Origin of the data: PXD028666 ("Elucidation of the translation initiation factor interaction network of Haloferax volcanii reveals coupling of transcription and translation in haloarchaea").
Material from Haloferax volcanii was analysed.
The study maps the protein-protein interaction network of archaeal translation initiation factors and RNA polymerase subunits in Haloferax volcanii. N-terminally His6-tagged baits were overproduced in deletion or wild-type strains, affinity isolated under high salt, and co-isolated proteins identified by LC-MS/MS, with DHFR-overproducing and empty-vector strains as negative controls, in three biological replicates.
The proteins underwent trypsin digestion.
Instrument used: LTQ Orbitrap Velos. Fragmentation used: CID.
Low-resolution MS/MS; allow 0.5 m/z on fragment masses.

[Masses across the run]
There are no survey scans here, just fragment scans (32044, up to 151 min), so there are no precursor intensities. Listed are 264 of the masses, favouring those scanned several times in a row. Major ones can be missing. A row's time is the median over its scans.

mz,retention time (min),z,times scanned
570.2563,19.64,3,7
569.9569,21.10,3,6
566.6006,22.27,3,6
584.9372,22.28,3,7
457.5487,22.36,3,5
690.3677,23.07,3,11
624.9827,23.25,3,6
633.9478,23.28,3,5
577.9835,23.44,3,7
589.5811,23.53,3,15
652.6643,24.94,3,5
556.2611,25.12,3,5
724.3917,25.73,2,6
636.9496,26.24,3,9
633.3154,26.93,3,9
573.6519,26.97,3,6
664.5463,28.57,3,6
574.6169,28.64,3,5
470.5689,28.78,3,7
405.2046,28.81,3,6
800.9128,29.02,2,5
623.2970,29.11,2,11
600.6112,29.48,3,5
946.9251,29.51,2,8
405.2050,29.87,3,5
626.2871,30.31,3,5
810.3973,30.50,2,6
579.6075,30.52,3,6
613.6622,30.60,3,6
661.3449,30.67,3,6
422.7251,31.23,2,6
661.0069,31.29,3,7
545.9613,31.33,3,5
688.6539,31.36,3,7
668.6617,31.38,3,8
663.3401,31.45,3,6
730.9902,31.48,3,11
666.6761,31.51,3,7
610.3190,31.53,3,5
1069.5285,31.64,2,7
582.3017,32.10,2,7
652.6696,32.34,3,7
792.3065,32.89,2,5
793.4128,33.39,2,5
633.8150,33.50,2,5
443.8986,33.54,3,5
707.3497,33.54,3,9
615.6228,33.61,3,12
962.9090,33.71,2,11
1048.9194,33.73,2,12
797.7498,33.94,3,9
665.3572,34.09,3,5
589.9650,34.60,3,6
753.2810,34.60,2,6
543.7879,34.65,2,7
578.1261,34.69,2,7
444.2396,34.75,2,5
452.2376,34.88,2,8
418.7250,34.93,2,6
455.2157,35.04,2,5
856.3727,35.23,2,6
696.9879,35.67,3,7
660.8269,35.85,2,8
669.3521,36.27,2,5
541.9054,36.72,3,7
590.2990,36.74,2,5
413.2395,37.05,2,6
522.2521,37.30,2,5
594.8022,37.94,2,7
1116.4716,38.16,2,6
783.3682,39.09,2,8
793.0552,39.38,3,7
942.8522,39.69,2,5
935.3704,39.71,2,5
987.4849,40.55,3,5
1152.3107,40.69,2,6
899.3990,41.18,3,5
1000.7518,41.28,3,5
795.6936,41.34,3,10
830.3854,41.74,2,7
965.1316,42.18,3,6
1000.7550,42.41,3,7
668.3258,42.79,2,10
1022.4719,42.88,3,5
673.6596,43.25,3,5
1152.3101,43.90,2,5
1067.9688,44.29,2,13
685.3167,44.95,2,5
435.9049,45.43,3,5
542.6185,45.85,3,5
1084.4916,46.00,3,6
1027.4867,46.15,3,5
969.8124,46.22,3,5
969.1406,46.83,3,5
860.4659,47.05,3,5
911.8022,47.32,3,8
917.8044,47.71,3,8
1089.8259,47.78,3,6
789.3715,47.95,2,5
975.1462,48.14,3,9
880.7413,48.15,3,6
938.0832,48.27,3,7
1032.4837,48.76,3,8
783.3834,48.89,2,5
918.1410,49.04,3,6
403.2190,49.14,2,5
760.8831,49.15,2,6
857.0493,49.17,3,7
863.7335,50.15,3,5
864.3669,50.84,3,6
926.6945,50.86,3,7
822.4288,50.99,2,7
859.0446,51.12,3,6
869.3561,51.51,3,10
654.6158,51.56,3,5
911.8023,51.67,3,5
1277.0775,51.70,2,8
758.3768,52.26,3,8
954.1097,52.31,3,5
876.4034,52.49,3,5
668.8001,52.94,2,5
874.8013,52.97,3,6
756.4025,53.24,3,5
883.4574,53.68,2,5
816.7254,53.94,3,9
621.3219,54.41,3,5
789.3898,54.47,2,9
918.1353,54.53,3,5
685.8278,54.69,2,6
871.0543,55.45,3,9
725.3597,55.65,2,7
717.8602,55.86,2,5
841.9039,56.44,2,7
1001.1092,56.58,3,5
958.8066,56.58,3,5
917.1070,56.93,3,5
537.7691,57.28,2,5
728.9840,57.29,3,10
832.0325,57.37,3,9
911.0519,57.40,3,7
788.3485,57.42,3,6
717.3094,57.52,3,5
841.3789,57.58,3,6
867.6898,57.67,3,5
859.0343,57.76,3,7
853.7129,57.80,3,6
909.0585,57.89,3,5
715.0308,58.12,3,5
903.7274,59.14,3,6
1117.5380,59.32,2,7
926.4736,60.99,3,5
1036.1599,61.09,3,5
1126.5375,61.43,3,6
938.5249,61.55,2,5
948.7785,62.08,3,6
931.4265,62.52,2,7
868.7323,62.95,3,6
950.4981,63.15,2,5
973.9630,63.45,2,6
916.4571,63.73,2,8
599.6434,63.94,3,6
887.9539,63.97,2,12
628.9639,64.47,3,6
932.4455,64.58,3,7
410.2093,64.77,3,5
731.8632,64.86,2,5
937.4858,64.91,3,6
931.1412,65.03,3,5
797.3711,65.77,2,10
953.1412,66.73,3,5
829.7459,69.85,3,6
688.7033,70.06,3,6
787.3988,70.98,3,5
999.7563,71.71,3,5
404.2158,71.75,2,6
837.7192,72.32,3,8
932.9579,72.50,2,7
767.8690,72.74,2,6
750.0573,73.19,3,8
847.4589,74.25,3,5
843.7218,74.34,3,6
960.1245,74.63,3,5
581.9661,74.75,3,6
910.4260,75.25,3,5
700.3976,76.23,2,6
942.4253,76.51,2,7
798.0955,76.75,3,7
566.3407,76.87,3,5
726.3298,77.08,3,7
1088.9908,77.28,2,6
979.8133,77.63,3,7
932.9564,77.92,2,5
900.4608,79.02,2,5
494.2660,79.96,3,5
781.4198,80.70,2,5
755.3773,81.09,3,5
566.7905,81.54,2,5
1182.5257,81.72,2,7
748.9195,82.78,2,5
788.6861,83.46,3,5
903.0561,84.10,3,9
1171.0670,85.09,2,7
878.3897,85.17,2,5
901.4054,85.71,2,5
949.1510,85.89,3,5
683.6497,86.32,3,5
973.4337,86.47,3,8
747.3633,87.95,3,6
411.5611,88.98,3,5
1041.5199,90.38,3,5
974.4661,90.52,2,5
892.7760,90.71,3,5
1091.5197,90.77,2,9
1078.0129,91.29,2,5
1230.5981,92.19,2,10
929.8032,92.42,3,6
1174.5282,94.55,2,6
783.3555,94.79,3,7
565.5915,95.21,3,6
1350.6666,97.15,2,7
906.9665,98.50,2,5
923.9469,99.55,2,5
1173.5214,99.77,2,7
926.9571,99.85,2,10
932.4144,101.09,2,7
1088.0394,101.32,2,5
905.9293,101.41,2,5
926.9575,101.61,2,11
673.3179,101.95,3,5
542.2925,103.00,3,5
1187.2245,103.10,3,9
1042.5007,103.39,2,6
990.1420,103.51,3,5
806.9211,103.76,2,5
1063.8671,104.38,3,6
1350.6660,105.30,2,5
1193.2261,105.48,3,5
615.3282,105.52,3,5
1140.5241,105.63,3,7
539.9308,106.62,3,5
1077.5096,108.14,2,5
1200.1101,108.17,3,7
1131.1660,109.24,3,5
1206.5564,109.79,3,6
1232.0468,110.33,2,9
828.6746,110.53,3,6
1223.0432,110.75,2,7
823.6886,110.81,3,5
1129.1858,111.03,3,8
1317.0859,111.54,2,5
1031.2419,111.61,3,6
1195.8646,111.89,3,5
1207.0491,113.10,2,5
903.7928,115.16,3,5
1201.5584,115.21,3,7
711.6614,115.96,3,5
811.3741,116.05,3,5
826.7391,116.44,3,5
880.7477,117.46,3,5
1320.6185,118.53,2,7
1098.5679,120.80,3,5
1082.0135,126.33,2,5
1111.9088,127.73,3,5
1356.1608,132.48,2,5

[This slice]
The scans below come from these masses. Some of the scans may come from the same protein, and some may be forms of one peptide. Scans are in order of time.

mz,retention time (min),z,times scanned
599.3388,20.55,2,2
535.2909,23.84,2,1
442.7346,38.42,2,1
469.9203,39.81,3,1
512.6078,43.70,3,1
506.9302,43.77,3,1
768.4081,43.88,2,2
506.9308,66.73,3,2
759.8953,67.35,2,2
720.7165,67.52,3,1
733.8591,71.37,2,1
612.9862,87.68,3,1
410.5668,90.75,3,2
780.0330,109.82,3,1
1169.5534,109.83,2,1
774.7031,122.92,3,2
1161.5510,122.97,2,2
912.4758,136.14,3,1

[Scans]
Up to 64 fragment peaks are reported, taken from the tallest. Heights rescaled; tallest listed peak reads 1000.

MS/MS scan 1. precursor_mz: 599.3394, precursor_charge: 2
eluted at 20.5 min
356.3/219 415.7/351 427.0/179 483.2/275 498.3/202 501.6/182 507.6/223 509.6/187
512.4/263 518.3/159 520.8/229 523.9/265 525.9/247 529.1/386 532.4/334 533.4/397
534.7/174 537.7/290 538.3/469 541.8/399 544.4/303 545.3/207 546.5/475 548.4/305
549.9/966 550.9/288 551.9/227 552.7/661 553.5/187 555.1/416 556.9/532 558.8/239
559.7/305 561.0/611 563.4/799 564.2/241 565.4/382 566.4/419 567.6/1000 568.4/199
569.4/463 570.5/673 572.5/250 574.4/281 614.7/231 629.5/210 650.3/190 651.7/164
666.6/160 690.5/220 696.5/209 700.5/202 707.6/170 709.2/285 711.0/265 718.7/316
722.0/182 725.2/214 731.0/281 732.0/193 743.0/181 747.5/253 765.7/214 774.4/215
What each peak is: no ion series assigned
Putative peptide: none found

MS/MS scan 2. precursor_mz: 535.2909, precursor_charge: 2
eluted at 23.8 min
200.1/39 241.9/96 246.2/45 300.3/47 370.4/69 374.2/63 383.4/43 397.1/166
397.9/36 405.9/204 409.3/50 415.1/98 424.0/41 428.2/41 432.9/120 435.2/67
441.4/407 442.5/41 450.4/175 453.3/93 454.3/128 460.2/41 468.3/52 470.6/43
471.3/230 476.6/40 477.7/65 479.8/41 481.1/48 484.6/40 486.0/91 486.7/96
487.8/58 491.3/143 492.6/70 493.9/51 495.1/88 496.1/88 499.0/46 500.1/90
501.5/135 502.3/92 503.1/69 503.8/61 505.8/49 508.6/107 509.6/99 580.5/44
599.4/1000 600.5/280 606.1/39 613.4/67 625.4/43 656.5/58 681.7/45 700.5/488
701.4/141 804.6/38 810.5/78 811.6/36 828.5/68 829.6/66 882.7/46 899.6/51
What each peak is:
246.2	y2
374.2	y3
502.3	y4
599.4	y5
300.3	y5++
700.5	y6
828.5	y7
415.1	y7++
899.6	y8
450.4	y8++
370.4	b4
471.3	b5
810.5	y7-H2O
405.9	y7-H2O++
441.4	y8-H2O++
453.3	b5-H2O
454.3	b5-NH3
600.5	y5 isotope
701.4	y6 isotope
811.6	y7-H2O isotope
Putative peptide: GLAQTPQQAR
Reliability: confident

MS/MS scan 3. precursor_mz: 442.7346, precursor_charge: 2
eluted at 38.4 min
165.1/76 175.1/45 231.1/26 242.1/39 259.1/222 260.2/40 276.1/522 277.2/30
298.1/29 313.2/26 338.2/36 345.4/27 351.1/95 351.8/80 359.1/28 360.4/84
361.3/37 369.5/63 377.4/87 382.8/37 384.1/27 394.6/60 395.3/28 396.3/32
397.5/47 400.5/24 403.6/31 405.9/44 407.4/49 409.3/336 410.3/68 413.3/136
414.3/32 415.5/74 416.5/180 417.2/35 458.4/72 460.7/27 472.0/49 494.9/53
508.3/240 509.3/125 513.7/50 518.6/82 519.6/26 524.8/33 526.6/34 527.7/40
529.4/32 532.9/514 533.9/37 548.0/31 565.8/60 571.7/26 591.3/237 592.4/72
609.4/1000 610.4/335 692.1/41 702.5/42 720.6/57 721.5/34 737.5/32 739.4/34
What each peak is:
175.1	y1
338.2	y2
409.3	y3
508.3	y4
609.4	y5
737.5	y6
276.1	b2
591.3	y5-H2O
259.1	b2-NH3
458.4	b4-H2O
360.4	y6-H2O++ or b3-NH3
410.3	y3 isotope
610.4	y5 isotope
Putative peptide: FQTVAYR
Reliability: confident

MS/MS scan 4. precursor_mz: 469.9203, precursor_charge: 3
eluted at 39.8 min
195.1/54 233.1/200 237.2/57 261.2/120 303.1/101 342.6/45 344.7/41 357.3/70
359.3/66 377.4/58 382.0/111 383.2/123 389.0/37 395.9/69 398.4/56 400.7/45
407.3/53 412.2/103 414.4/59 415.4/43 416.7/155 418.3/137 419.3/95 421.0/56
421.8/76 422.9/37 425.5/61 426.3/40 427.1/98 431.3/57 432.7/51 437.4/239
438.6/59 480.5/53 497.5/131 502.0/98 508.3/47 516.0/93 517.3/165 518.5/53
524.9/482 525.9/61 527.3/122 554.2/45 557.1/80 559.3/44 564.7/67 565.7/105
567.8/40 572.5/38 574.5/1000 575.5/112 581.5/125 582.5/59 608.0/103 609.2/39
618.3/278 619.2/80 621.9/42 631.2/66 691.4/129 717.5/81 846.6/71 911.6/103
What each peak is:
303.1	y3
418.3	y4
517.3	y5
618.3	y6
717.5	y7
359.3	y7++
911.6	y9
524.9	y10++
574.5	y11++
261.2	b2
497.5	b4
691.4	b6
395.9	b7++
412.2	b12+++
516.0	y10-H2O++
437.4	b8-H2O++
233.1	a2
518.5	y5 isotope
619.2	y6 isotope
Putative peptide: FIVHGHVTVDGAR
Reliability: confident

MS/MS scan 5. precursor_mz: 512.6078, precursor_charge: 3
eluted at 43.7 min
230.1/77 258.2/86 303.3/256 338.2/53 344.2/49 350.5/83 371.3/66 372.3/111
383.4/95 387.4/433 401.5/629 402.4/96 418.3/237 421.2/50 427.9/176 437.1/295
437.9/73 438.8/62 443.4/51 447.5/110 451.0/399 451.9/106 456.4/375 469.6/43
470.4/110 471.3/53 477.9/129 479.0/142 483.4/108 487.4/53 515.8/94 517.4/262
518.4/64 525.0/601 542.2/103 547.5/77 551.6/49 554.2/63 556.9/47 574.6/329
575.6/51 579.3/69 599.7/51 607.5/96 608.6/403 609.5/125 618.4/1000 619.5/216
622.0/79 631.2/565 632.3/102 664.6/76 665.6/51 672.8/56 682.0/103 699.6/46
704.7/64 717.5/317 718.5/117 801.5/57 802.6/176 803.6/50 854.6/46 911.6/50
Compared with scan 4, the neutral mass is about 128.06 Da heavier. Shared peaks include that scan's y3, y4, y5, y6, y7, y9, y10++ and y11++.
What each peak is:
303.3	y3
418.3	y4
517.4	y5
618.4	y6
717.5	y7
854.6	y8
427.9	y8++
911.6	y9
456.4	y9++
525.0	y10++
574.6	y11++
383.4	y11+++
631.2	y12++
704.7	y13++
447.5	y9-H2O++
258.2	b2-H2O
371.3	b3-H2O
372.3	b3-NH3
470.4	b4-H2O
607.5	b5-H2O
801.5	b7-H2O
401.5	b7-H2O++
451.0	b8-H2O++
608.6	b11-H2O++
350.5	y7-H2O++ or y10+++
518.4	y5 isotope
619.5	y6 isotope
718.5	y7 isotope
Putative peptide: QFIVHGHVTVDGAR
Reliability: confident

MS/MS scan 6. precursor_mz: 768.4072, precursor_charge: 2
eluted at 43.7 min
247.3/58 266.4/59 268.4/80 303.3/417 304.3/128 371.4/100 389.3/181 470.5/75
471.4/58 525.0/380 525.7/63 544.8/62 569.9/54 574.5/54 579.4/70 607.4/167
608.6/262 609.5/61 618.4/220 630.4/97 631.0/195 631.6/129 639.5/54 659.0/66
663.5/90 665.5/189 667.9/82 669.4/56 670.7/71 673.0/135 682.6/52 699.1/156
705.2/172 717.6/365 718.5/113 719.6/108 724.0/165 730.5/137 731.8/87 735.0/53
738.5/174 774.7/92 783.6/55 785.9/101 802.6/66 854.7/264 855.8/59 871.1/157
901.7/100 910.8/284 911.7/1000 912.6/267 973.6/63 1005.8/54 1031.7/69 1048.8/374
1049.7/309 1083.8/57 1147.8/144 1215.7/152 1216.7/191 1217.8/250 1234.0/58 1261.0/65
Same neutral mass as scan 5, in a different charge state and at about the same time. Shared peaks include that scan's y3, y6, y7, y8, y9, y10++, y11++ and y12++.
What each peak is:
303.3	y3
618.4	y6
717.6	y7
854.7	y8
911.7	y9
1048.8	y10
525.0	y10++
1147.8	y11
574.5	y11++
631.0	y12++
389.3	b3
682.6	b6
1234.0	b11
1031.7	y10-NH3
371.4	b3-H2O
470.5	b4-H2O
607.4	b5-H2O
608.6	b5-NH3
665.5	b6-NH3
802.6	b7-NH3
901.7	b8-NH3
1215.7	b11-H2O
609.5	b5-NH3 isotope
718.5	y7 isotope
855.8	y8 isotope
912.6	y9 isotope
1049.7	y10 isotope
Putative peptide: QFIVHGHVTVDGAR
Reliability: confident

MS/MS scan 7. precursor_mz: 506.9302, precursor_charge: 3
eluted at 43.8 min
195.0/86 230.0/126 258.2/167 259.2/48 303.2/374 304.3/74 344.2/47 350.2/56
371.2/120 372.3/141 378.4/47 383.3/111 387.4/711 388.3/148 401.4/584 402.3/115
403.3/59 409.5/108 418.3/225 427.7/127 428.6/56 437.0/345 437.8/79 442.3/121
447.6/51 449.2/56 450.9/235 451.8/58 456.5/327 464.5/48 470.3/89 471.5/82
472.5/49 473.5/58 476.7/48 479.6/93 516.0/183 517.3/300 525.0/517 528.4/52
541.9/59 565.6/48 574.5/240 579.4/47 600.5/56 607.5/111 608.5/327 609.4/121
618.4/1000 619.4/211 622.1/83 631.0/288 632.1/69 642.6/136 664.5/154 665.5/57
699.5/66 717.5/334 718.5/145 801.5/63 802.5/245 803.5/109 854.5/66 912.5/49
Relative to scan 6, this peptide measures about 17.03 Da lighter. The peaks in common include scan 6's y3, y6, y7, y8, y10++, y11++ and y12++. Moved by the same mass: that scan's b3 to 372.3.
What each peak is:
303.2	y3
418.3	y4
517.3	y5
618.4	y6
717.5	y7
854.5	y8
427.7	y8++
456.5	y9++
525.0	y10++
574.5	y11++
383.3	y11+++
631.0	y12++
470.3	y13+++
372.3	b3
608.5	b5
802.5	b7
516.0	y10-H2O++
622.1	y12-H2O++
442.3	b8-H2O++
609.4	b5 isotope
619.4	y6 isotope
718.5	y7 isotope
803.5	b7 isotope
Putative peptide: (-17.03)-QFIVHGHVTVDGAR
Reliability: confident

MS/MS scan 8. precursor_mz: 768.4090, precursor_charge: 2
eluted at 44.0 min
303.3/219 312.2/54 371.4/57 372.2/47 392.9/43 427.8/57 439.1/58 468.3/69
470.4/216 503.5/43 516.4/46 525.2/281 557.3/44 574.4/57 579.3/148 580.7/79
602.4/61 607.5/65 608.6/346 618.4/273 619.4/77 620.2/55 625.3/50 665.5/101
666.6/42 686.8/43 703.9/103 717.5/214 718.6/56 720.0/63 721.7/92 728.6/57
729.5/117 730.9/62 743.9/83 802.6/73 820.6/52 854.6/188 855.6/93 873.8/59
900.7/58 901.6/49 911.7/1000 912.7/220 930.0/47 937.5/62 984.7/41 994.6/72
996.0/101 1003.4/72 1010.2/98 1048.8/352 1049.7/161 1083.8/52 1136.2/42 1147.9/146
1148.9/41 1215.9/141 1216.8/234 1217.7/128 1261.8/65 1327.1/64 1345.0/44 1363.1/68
The same neutral mass as scan 5, in a different charge state and at about the same time. Shared peaks include that scan's y3, y6, y7, y8, y9, y10++ and y11++.
What each peak is:
303.3	y3
618.4	y6
717.5	y7
854.6	y8
911.7	y9
1048.8	y10
525.2	y10++
1147.9	y11
574.4	y11++
625.3	b5
371.4	b3-H2O
470.4	b4-H2O
607.5	b5-H2O
665.5	b6-NH3
802.6	b7-NH3
900.7	b8-H2O
1215.9	b11-H2O
1216.8	b11-NH3
608.6	b5-NH3 or b11-H2O++
619.4	y6 isotope
666.6	b6-NH3 isotope
718.6	y7 isotope
855.6	y8 isotope
912.7	y9 isotope
1049.7	y10 isotope
1148.9	y11 isotope
1217.7	b11-NH3 isotope
Putative peptide: QFIVHGHVTVDGAR
Reliability: confident

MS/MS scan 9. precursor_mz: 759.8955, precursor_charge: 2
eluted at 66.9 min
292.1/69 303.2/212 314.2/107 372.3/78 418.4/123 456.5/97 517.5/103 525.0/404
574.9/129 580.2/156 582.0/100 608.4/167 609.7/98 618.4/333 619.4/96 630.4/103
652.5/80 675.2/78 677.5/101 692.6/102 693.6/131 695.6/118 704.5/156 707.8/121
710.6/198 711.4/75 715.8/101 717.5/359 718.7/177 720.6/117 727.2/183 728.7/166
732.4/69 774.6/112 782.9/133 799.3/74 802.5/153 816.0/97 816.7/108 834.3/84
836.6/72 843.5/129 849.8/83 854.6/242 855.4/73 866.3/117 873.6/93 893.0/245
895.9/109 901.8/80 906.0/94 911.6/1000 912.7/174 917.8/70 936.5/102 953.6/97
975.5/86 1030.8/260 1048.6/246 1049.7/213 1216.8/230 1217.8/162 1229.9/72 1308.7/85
Same neutral mass as scan 7, at another charge, but 23 min later. Recurring here: that scan's b5, b7, y3, y6, y7, y8, y9++ and y10++.
What each peak is:
303.2	y3
618.4	y6
717.5	y7
854.6	y8
911.6	y9
456.5	y9++
1048.6	y10
525.0	y10++
704.5	y13++
372.3	b3
608.4	b5
802.5	b7
836.6	y8-H2O
619.4	y6 isotope
855.4	y8 isotope
912.7	y9 isotope
Putative peptide: (-17.03)-QFIVHGHVTVDGAR
Reliability: confident

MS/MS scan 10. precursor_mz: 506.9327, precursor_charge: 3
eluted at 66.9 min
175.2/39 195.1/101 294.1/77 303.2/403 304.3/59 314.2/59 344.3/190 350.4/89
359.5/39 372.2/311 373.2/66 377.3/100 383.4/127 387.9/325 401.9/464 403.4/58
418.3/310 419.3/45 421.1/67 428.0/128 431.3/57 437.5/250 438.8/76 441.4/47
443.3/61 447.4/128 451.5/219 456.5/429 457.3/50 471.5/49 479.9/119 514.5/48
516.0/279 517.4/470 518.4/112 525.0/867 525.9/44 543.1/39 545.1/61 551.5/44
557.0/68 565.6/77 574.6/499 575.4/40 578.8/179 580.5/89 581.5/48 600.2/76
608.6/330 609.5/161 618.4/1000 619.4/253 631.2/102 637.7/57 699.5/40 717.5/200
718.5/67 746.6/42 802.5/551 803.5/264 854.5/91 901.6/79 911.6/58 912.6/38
Same neutral mass as scan 9, at another charge and at about the same time. Shared peaks include that scan's b7, y3, y6, y7, y8, y9, y9++ and y10++.
What each peak is:
175.2	y1
303.2	y3
418.3	y4
517.4	y5
618.4	y6
717.5	y7
359.5	y7++
854.5	y8
428.0	y8++
911.6	y9
456.5	y9++
525.0	y10++
574.6	y11++
383.4	y11+++
631.2	y12++
372.2	b3
471.5	b4
802.5	b7
401.9	b7++
901.6	b8
451.5	b8++
551.5	b10++
699.5	y7-H2O
447.4	y9-H2O++
516.0	y10-H2O++
344.3	a3
580.5	a5
350.4	y7-H2O++ or y10+++
373.2	b3 isotope
419.3	y4 isotope
518.4	y5 isotope
619.4	y6 isotope
718.5	y7 isotope
803.5	b7 isotope
912.6	y9 isotope
Putative peptide: (-17.03)-QFIVHGHVTVDGAR
Reliability: confident

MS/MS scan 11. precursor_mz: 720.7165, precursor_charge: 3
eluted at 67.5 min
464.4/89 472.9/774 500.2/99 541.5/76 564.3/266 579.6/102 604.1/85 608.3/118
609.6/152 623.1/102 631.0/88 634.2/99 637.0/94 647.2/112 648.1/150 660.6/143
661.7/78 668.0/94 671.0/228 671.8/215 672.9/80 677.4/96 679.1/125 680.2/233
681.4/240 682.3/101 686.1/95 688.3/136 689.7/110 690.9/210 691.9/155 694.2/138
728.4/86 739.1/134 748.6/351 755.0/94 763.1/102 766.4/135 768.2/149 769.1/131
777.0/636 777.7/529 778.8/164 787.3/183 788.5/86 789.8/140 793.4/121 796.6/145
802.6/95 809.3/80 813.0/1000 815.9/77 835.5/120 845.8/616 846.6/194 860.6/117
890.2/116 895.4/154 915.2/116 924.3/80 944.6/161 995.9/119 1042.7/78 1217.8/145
Relative to scan 9, this peptide measures about 641.35 Da heavier. Shared peaks include that scan's b5. Moved by the same mass, divided by the ion's charge: that scan's y3 to 944.6 (y9 here), y9++ to 777.0 (y15++ here), y10++ to 845.8 (y16++ here).
What each peak is:
944.6	y9
472.9	y9++
680.2	y13++
748.6	y14++
777.0	y15++
845.8	y16++
895.4	y17++
608.3	b5
541.5	y5-H2O
1042.7	y10-NH3
Putative peptide: (-17.03)-QFIVHGHVTVDGARTTVPSR
Reliability: confident

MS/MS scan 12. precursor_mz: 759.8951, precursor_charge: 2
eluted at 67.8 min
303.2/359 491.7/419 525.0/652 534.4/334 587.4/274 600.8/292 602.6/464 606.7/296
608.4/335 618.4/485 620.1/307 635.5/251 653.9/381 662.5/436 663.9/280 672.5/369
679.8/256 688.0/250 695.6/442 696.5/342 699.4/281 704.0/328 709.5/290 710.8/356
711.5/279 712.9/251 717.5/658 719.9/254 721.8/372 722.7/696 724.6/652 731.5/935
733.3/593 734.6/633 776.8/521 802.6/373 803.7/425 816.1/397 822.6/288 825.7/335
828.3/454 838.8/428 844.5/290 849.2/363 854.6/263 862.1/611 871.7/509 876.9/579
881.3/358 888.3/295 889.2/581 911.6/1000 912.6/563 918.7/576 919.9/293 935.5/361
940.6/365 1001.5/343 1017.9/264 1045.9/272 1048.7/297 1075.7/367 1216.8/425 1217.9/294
Same neutral mass as scan 10, in a different charge state. The peaks in common include that scan's b7, y3, y6, y7, y8, y9 and y10++.
What each peak is:
303.2	y3
618.4	y6
717.5	y7
854.6	y8
911.6	y9
1048.7	y10
525.0	y10++
608.4	b5
802.6	b7
1216.8	b11
699.4	y7-H2O
912.6	y9 isotope
1217.9	b11 isotope
Putative peptide: (-17.03)-QFIVHGHVTVDGAR
Reliability: confident

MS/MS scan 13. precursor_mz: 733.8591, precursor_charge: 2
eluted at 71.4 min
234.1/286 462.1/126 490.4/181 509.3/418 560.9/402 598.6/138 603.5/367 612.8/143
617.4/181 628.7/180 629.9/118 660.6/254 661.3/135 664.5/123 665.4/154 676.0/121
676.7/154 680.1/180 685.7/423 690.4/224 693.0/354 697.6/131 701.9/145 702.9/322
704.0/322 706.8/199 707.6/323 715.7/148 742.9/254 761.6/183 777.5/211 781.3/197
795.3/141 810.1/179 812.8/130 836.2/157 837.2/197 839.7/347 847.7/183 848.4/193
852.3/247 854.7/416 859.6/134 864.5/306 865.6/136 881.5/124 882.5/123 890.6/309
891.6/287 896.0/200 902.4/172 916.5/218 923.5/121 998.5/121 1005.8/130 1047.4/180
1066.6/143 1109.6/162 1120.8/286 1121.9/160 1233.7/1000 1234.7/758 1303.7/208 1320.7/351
What each peak is:
234.1	y2
777.5	y7
864.5	y8
490.4	b4
603.5	b5
690.4	b6
761.6	b7
890.6	b8
1120.8	b10
560.9	b10++
1233.7	b11
1320.7	b12
1303.7	b12-NH3
865.6	y8 isotope
1121.9	b10 isotope
1234.7	b11 isotope
Putative peptide: RYGILSAEDDISQ
Reliability: confident

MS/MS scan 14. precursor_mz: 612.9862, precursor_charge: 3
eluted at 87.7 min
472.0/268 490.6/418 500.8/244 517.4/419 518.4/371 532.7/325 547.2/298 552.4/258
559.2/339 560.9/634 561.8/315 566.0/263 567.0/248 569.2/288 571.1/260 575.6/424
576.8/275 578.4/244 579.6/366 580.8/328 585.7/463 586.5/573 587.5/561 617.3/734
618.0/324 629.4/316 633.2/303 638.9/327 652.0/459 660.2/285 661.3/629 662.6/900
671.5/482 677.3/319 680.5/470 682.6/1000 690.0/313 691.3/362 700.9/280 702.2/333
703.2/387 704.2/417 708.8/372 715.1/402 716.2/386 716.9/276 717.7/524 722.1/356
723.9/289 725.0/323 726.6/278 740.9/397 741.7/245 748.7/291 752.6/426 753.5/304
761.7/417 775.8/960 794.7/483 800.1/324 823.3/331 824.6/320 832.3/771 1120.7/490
Against scan 13, the neutral mass is about 370.23 Da heavier. The peaks in common include scan 13's b4, b7, b10 and b10++.
What each peak is:
517.4	y4
717.7	y6
490.6	b4
761.7	b7
1120.7	b10
560.9	b10++
661.3	b12++
725.0	b13++
775.8	b14++
832.3	b15++
Putative peptide: RYGILSAEDDISQTLR
Reliability: confident

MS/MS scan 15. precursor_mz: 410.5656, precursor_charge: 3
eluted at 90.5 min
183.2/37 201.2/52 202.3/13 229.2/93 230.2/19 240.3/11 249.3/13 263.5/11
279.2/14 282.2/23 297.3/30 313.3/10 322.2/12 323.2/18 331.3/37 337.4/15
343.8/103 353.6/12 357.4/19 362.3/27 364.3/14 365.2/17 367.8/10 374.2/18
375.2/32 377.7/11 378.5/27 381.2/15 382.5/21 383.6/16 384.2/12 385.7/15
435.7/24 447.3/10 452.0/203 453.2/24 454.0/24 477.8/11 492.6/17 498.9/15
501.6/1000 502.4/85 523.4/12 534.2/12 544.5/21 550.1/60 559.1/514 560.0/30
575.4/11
What each peak is:
331.3	y2
343.8	y5++
452.0	y7++
501.6	y8++
559.1	y9++
229.2	b2
544.5	b5
201.2	a2
Putative peptide: LDVTDILERR
Reliability: confident

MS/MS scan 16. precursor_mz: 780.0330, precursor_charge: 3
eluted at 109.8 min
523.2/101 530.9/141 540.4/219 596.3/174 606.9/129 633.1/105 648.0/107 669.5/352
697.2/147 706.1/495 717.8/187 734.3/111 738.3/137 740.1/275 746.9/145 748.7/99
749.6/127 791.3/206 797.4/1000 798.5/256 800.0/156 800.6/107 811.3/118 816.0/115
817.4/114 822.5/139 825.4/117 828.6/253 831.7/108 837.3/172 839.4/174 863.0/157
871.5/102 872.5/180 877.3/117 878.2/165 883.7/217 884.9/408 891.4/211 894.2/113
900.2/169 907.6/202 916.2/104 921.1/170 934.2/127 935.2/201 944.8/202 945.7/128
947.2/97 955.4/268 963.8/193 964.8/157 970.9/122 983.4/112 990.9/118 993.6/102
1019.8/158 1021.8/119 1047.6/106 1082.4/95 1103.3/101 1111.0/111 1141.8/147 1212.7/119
What each peak is:
540.4	y4
797.4	y7
963.8	y18++
883.7	b9
1141.8	b11
1212.7	b12
606.9	b12++
800.0	b16++
900.2	b18++
706.1	b14-H2O++
669.5	y5 or b7
798.5	y7 isotope
Putative peptide: LLGEAQGDVEEAESLGAEFM(+15.99)AR
Reliability: probable

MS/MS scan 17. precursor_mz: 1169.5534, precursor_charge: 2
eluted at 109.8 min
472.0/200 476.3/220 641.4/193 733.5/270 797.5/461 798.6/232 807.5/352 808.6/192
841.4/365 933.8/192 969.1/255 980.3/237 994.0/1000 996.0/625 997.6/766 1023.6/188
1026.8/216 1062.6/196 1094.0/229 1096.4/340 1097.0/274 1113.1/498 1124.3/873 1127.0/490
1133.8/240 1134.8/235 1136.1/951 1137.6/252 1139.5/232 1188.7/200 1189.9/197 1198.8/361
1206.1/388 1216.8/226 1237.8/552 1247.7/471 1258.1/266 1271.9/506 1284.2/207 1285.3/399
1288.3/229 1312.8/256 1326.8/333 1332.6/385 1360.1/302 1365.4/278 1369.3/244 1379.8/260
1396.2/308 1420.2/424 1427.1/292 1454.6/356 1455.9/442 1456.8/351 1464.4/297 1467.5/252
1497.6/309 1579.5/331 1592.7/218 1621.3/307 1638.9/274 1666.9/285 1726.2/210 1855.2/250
What each peak is:
797.5	y7
997.6	y9
1326.8	y12
1455.9	y13
1855.2	y17
1113.1	y21++
641.4	a7
798.6	y7 isotope
1456.8	y13 isotope
Putative peptide: LLGEAQGDVEEAESLGAEFM(+15.99)AR
Reliability: probable

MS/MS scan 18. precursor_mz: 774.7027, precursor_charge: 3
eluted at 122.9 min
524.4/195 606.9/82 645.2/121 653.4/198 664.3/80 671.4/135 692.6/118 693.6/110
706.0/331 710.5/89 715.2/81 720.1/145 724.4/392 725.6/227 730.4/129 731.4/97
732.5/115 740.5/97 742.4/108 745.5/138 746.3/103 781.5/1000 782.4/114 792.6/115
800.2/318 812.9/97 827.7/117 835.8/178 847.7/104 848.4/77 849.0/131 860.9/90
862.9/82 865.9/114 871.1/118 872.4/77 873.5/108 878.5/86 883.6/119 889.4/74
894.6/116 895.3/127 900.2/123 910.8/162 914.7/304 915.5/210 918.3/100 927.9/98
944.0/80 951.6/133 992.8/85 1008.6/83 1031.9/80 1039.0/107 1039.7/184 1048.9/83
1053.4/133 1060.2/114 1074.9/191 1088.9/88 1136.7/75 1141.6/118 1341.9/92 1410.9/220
Against scan 16, the neutral mass is about 15.99 Da lighter. Shared peaks include that scan's b9, b11, b12++, b16++ and b18++. Moved by the same mass: scan 16's y4 to 524.4, y7 to 781.5.
What each peak is:
524.4	y4
653.4	y5
724.4	y6
781.5	y7
894.6	y8
827.7	y15++
1048.9	y20++
883.6	b9
1141.6	b11
606.9	b12++
671.4	b13++
715.2	b14++
800.2	b16++
900.2	b18++
1039.0	b20++
1074.9	b21++
706.0	b14-H2O++
725.6	y6 isotope
782.4	y7 isotope
Putative peptide: LLGEAQGDVEEAESLGAEFMAR
Reliability: probable

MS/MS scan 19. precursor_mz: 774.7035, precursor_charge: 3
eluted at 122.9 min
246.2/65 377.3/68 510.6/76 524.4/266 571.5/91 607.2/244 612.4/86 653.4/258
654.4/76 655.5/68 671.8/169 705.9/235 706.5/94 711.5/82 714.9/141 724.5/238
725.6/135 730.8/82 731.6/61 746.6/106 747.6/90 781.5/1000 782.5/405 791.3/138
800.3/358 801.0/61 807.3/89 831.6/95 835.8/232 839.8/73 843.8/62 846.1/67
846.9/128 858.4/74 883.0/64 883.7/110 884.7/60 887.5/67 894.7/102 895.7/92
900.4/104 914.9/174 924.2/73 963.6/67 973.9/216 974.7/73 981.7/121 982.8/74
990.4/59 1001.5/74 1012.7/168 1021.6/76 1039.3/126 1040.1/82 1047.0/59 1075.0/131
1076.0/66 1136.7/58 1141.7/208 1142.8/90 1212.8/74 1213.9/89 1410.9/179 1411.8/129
The same precursor as scan 18 and at about the same time. The peaks in common include that scan's b16++, b18++, b20++, y4, y5, y6, y7 and y8.
What each peak is:
246.2	y2
377.3	y3
524.4	y4
653.4	y5
724.5	y6
781.5	y7
894.7	y8
981.7	y9
612.4	b6
883.7	b9
1012.7	b10
1141.7	b11
571.5	b11++
1212.8	b12
607.2	b12++
714.9	b14++
800.3	b16++
835.8	b17++
900.4	b18++
973.9	b19++
1039.3	b20++
963.6	y9-H2O
711.5	y13-H2O++
705.9	b14-H2O++
791.3	b16-H2O++
654.4	y5 isotope
725.6	y6 isotope
782.5	y7 isotope
884.7	b9 isotope
982.8	y9 isotope
1142.8	b11 isotope
Putative peptide: LLGEAQGDVEEAESLGAEFMAR
Reliability: confident

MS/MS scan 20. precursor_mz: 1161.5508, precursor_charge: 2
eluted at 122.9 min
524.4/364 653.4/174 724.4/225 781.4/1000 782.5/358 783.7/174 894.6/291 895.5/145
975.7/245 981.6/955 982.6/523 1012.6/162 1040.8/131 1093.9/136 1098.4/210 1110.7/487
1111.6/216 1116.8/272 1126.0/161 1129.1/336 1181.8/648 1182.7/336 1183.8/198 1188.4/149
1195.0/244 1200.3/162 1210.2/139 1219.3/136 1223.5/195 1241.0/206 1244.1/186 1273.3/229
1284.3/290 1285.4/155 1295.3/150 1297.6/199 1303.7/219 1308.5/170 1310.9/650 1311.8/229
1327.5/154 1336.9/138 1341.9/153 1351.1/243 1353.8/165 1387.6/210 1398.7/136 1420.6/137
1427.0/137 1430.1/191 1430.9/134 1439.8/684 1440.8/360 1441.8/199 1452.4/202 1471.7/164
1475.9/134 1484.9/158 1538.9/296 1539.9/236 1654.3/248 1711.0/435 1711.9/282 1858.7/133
The same neutral mass as scan 18, at another charge and at about the same time. Recurring here: scan 18's y4, y5, y6, y7 and y8.
What each peak is:
524.4	y4
653.4	y5
724.4	y6
781.4	y7
894.6	y8
981.6	y9
1110.7	y10
1181.8	y11
1310.9	y12
1439.8	y13
1538.9	y14
1711.0	y16
1012.6	b10
1341.9	b13
782.5	y7 isotope
895.5	y8 isotope
982.6	y9 isotope
1111.6	y10 isotope
1182.7	y11 isotope
1311.8	y12 isotope
1440.8	y13 isotope
1539.9	y14 isotope
1711.9	y16 isotope
Putative peptide: LLGEAQGDVEEAESLGAEFMAR
Reliability: confident

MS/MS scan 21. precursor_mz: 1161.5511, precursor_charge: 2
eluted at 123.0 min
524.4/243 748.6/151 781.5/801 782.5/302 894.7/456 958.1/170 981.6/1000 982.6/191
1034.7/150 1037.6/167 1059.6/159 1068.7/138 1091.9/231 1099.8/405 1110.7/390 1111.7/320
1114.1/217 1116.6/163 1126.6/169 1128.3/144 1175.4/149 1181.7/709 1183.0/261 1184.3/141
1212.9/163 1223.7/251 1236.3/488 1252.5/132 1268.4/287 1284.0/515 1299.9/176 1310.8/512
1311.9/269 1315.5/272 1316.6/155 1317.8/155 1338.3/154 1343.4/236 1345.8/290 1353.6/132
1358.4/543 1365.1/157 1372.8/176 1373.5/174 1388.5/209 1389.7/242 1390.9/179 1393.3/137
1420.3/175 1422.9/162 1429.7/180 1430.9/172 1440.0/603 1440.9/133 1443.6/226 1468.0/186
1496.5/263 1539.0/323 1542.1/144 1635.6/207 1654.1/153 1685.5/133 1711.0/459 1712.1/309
The same precursor as scan 20 and at about the same time. Recurring here: scan 20's y8, y9, y10, y11, y12, y13, y14 and y16.
What each peak is:
524.4	y4
781.5	y7
894.7	y8
981.6	y9
1110.7	y10
1181.7	y11
1310.8	y12
1440.0	y13
1539.0	y14
1654.1	y15
1711.0	y16
1212.9	b12
1542.1	b15
1422.9	y13-NH3
782.5	y7 isotope
982.6	y9 isotope
1111.7	y10 isotope
1311.9	y12 isotope
1440.9	y13 isotope
1712.1	y16 isotope
Putative peptide: LLGEAQGDVEEAESLGAEFMAR
Reliability: confident

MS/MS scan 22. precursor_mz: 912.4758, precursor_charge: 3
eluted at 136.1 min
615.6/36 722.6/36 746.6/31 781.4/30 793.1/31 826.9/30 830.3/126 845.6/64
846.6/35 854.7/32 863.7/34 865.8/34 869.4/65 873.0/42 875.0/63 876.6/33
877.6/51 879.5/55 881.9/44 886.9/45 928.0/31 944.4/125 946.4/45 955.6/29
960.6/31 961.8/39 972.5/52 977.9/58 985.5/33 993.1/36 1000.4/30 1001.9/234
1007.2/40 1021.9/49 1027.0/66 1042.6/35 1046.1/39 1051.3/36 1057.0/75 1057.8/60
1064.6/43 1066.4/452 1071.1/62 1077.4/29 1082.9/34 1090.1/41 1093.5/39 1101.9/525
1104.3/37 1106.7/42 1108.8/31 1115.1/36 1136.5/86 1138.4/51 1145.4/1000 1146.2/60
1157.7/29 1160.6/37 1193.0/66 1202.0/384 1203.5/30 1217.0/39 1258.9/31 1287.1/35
What each peak is:
960.6	y8
830.3	y14++
944.4	y16++
1001.9	y17++
1066.4	y18++
1101.9	y19++
1145.4	y20++
1202.0	y21++
Putative peptide: YGILSAEDDISQTLRLDVTDILER
Reliability: confident

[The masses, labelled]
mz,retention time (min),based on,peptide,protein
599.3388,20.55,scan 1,unknown,-
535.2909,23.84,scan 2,GLAQTPQQAR,rps4
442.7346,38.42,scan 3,FQTVAYR,rps4
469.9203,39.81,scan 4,FIVHGHVTVDGAR,rps4
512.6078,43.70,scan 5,QFIVHGHVTVDGAR,rps4
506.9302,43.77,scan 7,(-17.03)-QFIVHGHVTVDGAR,rps4
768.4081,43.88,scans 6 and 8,QFIVHGHVTVDGAR,rps4
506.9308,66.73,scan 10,(-17.03)-QFIVHGHVTVDGAR,rps4
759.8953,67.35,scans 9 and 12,(-17.03)-QFIVHGHVTVDGAR,rps4
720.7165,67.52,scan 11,(-17.03)-QFIVHGHVTVDGARTTVPSR,rps4
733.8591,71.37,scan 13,RYGILSAEDDISQ,rps4
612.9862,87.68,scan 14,RYGILSAEDDISQTLR,rps4
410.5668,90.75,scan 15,LDVTDILERR,rps4
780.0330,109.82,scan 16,LLGEAQGDVEEAESLGAEFM(+15.99)AR,rps4
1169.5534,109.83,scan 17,LLGEAQGDVEEAESLGAEFM(+15.99)AR,rps4
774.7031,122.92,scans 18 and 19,LLGEAQGDVEEAESLGAEFMAR,rps4
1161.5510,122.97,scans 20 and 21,LLGEAQGDVEEAESLGAEFMAR,rps4
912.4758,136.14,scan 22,YGILSAEDDISQTLRLDVTDILER,rps4

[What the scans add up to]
- Scans 2, 3, 4, 5, 6, 7, 8, 9, 10, 11, 12, 13, 14, 15, 16, 17, 18, 19, 20, 21 and 22: 10 peptides of Small ribosomal subunit protein uS4 (rps4, A0A558G966). These scans cover residues 57-78, 81-113 and 115-144 of its 175 residues.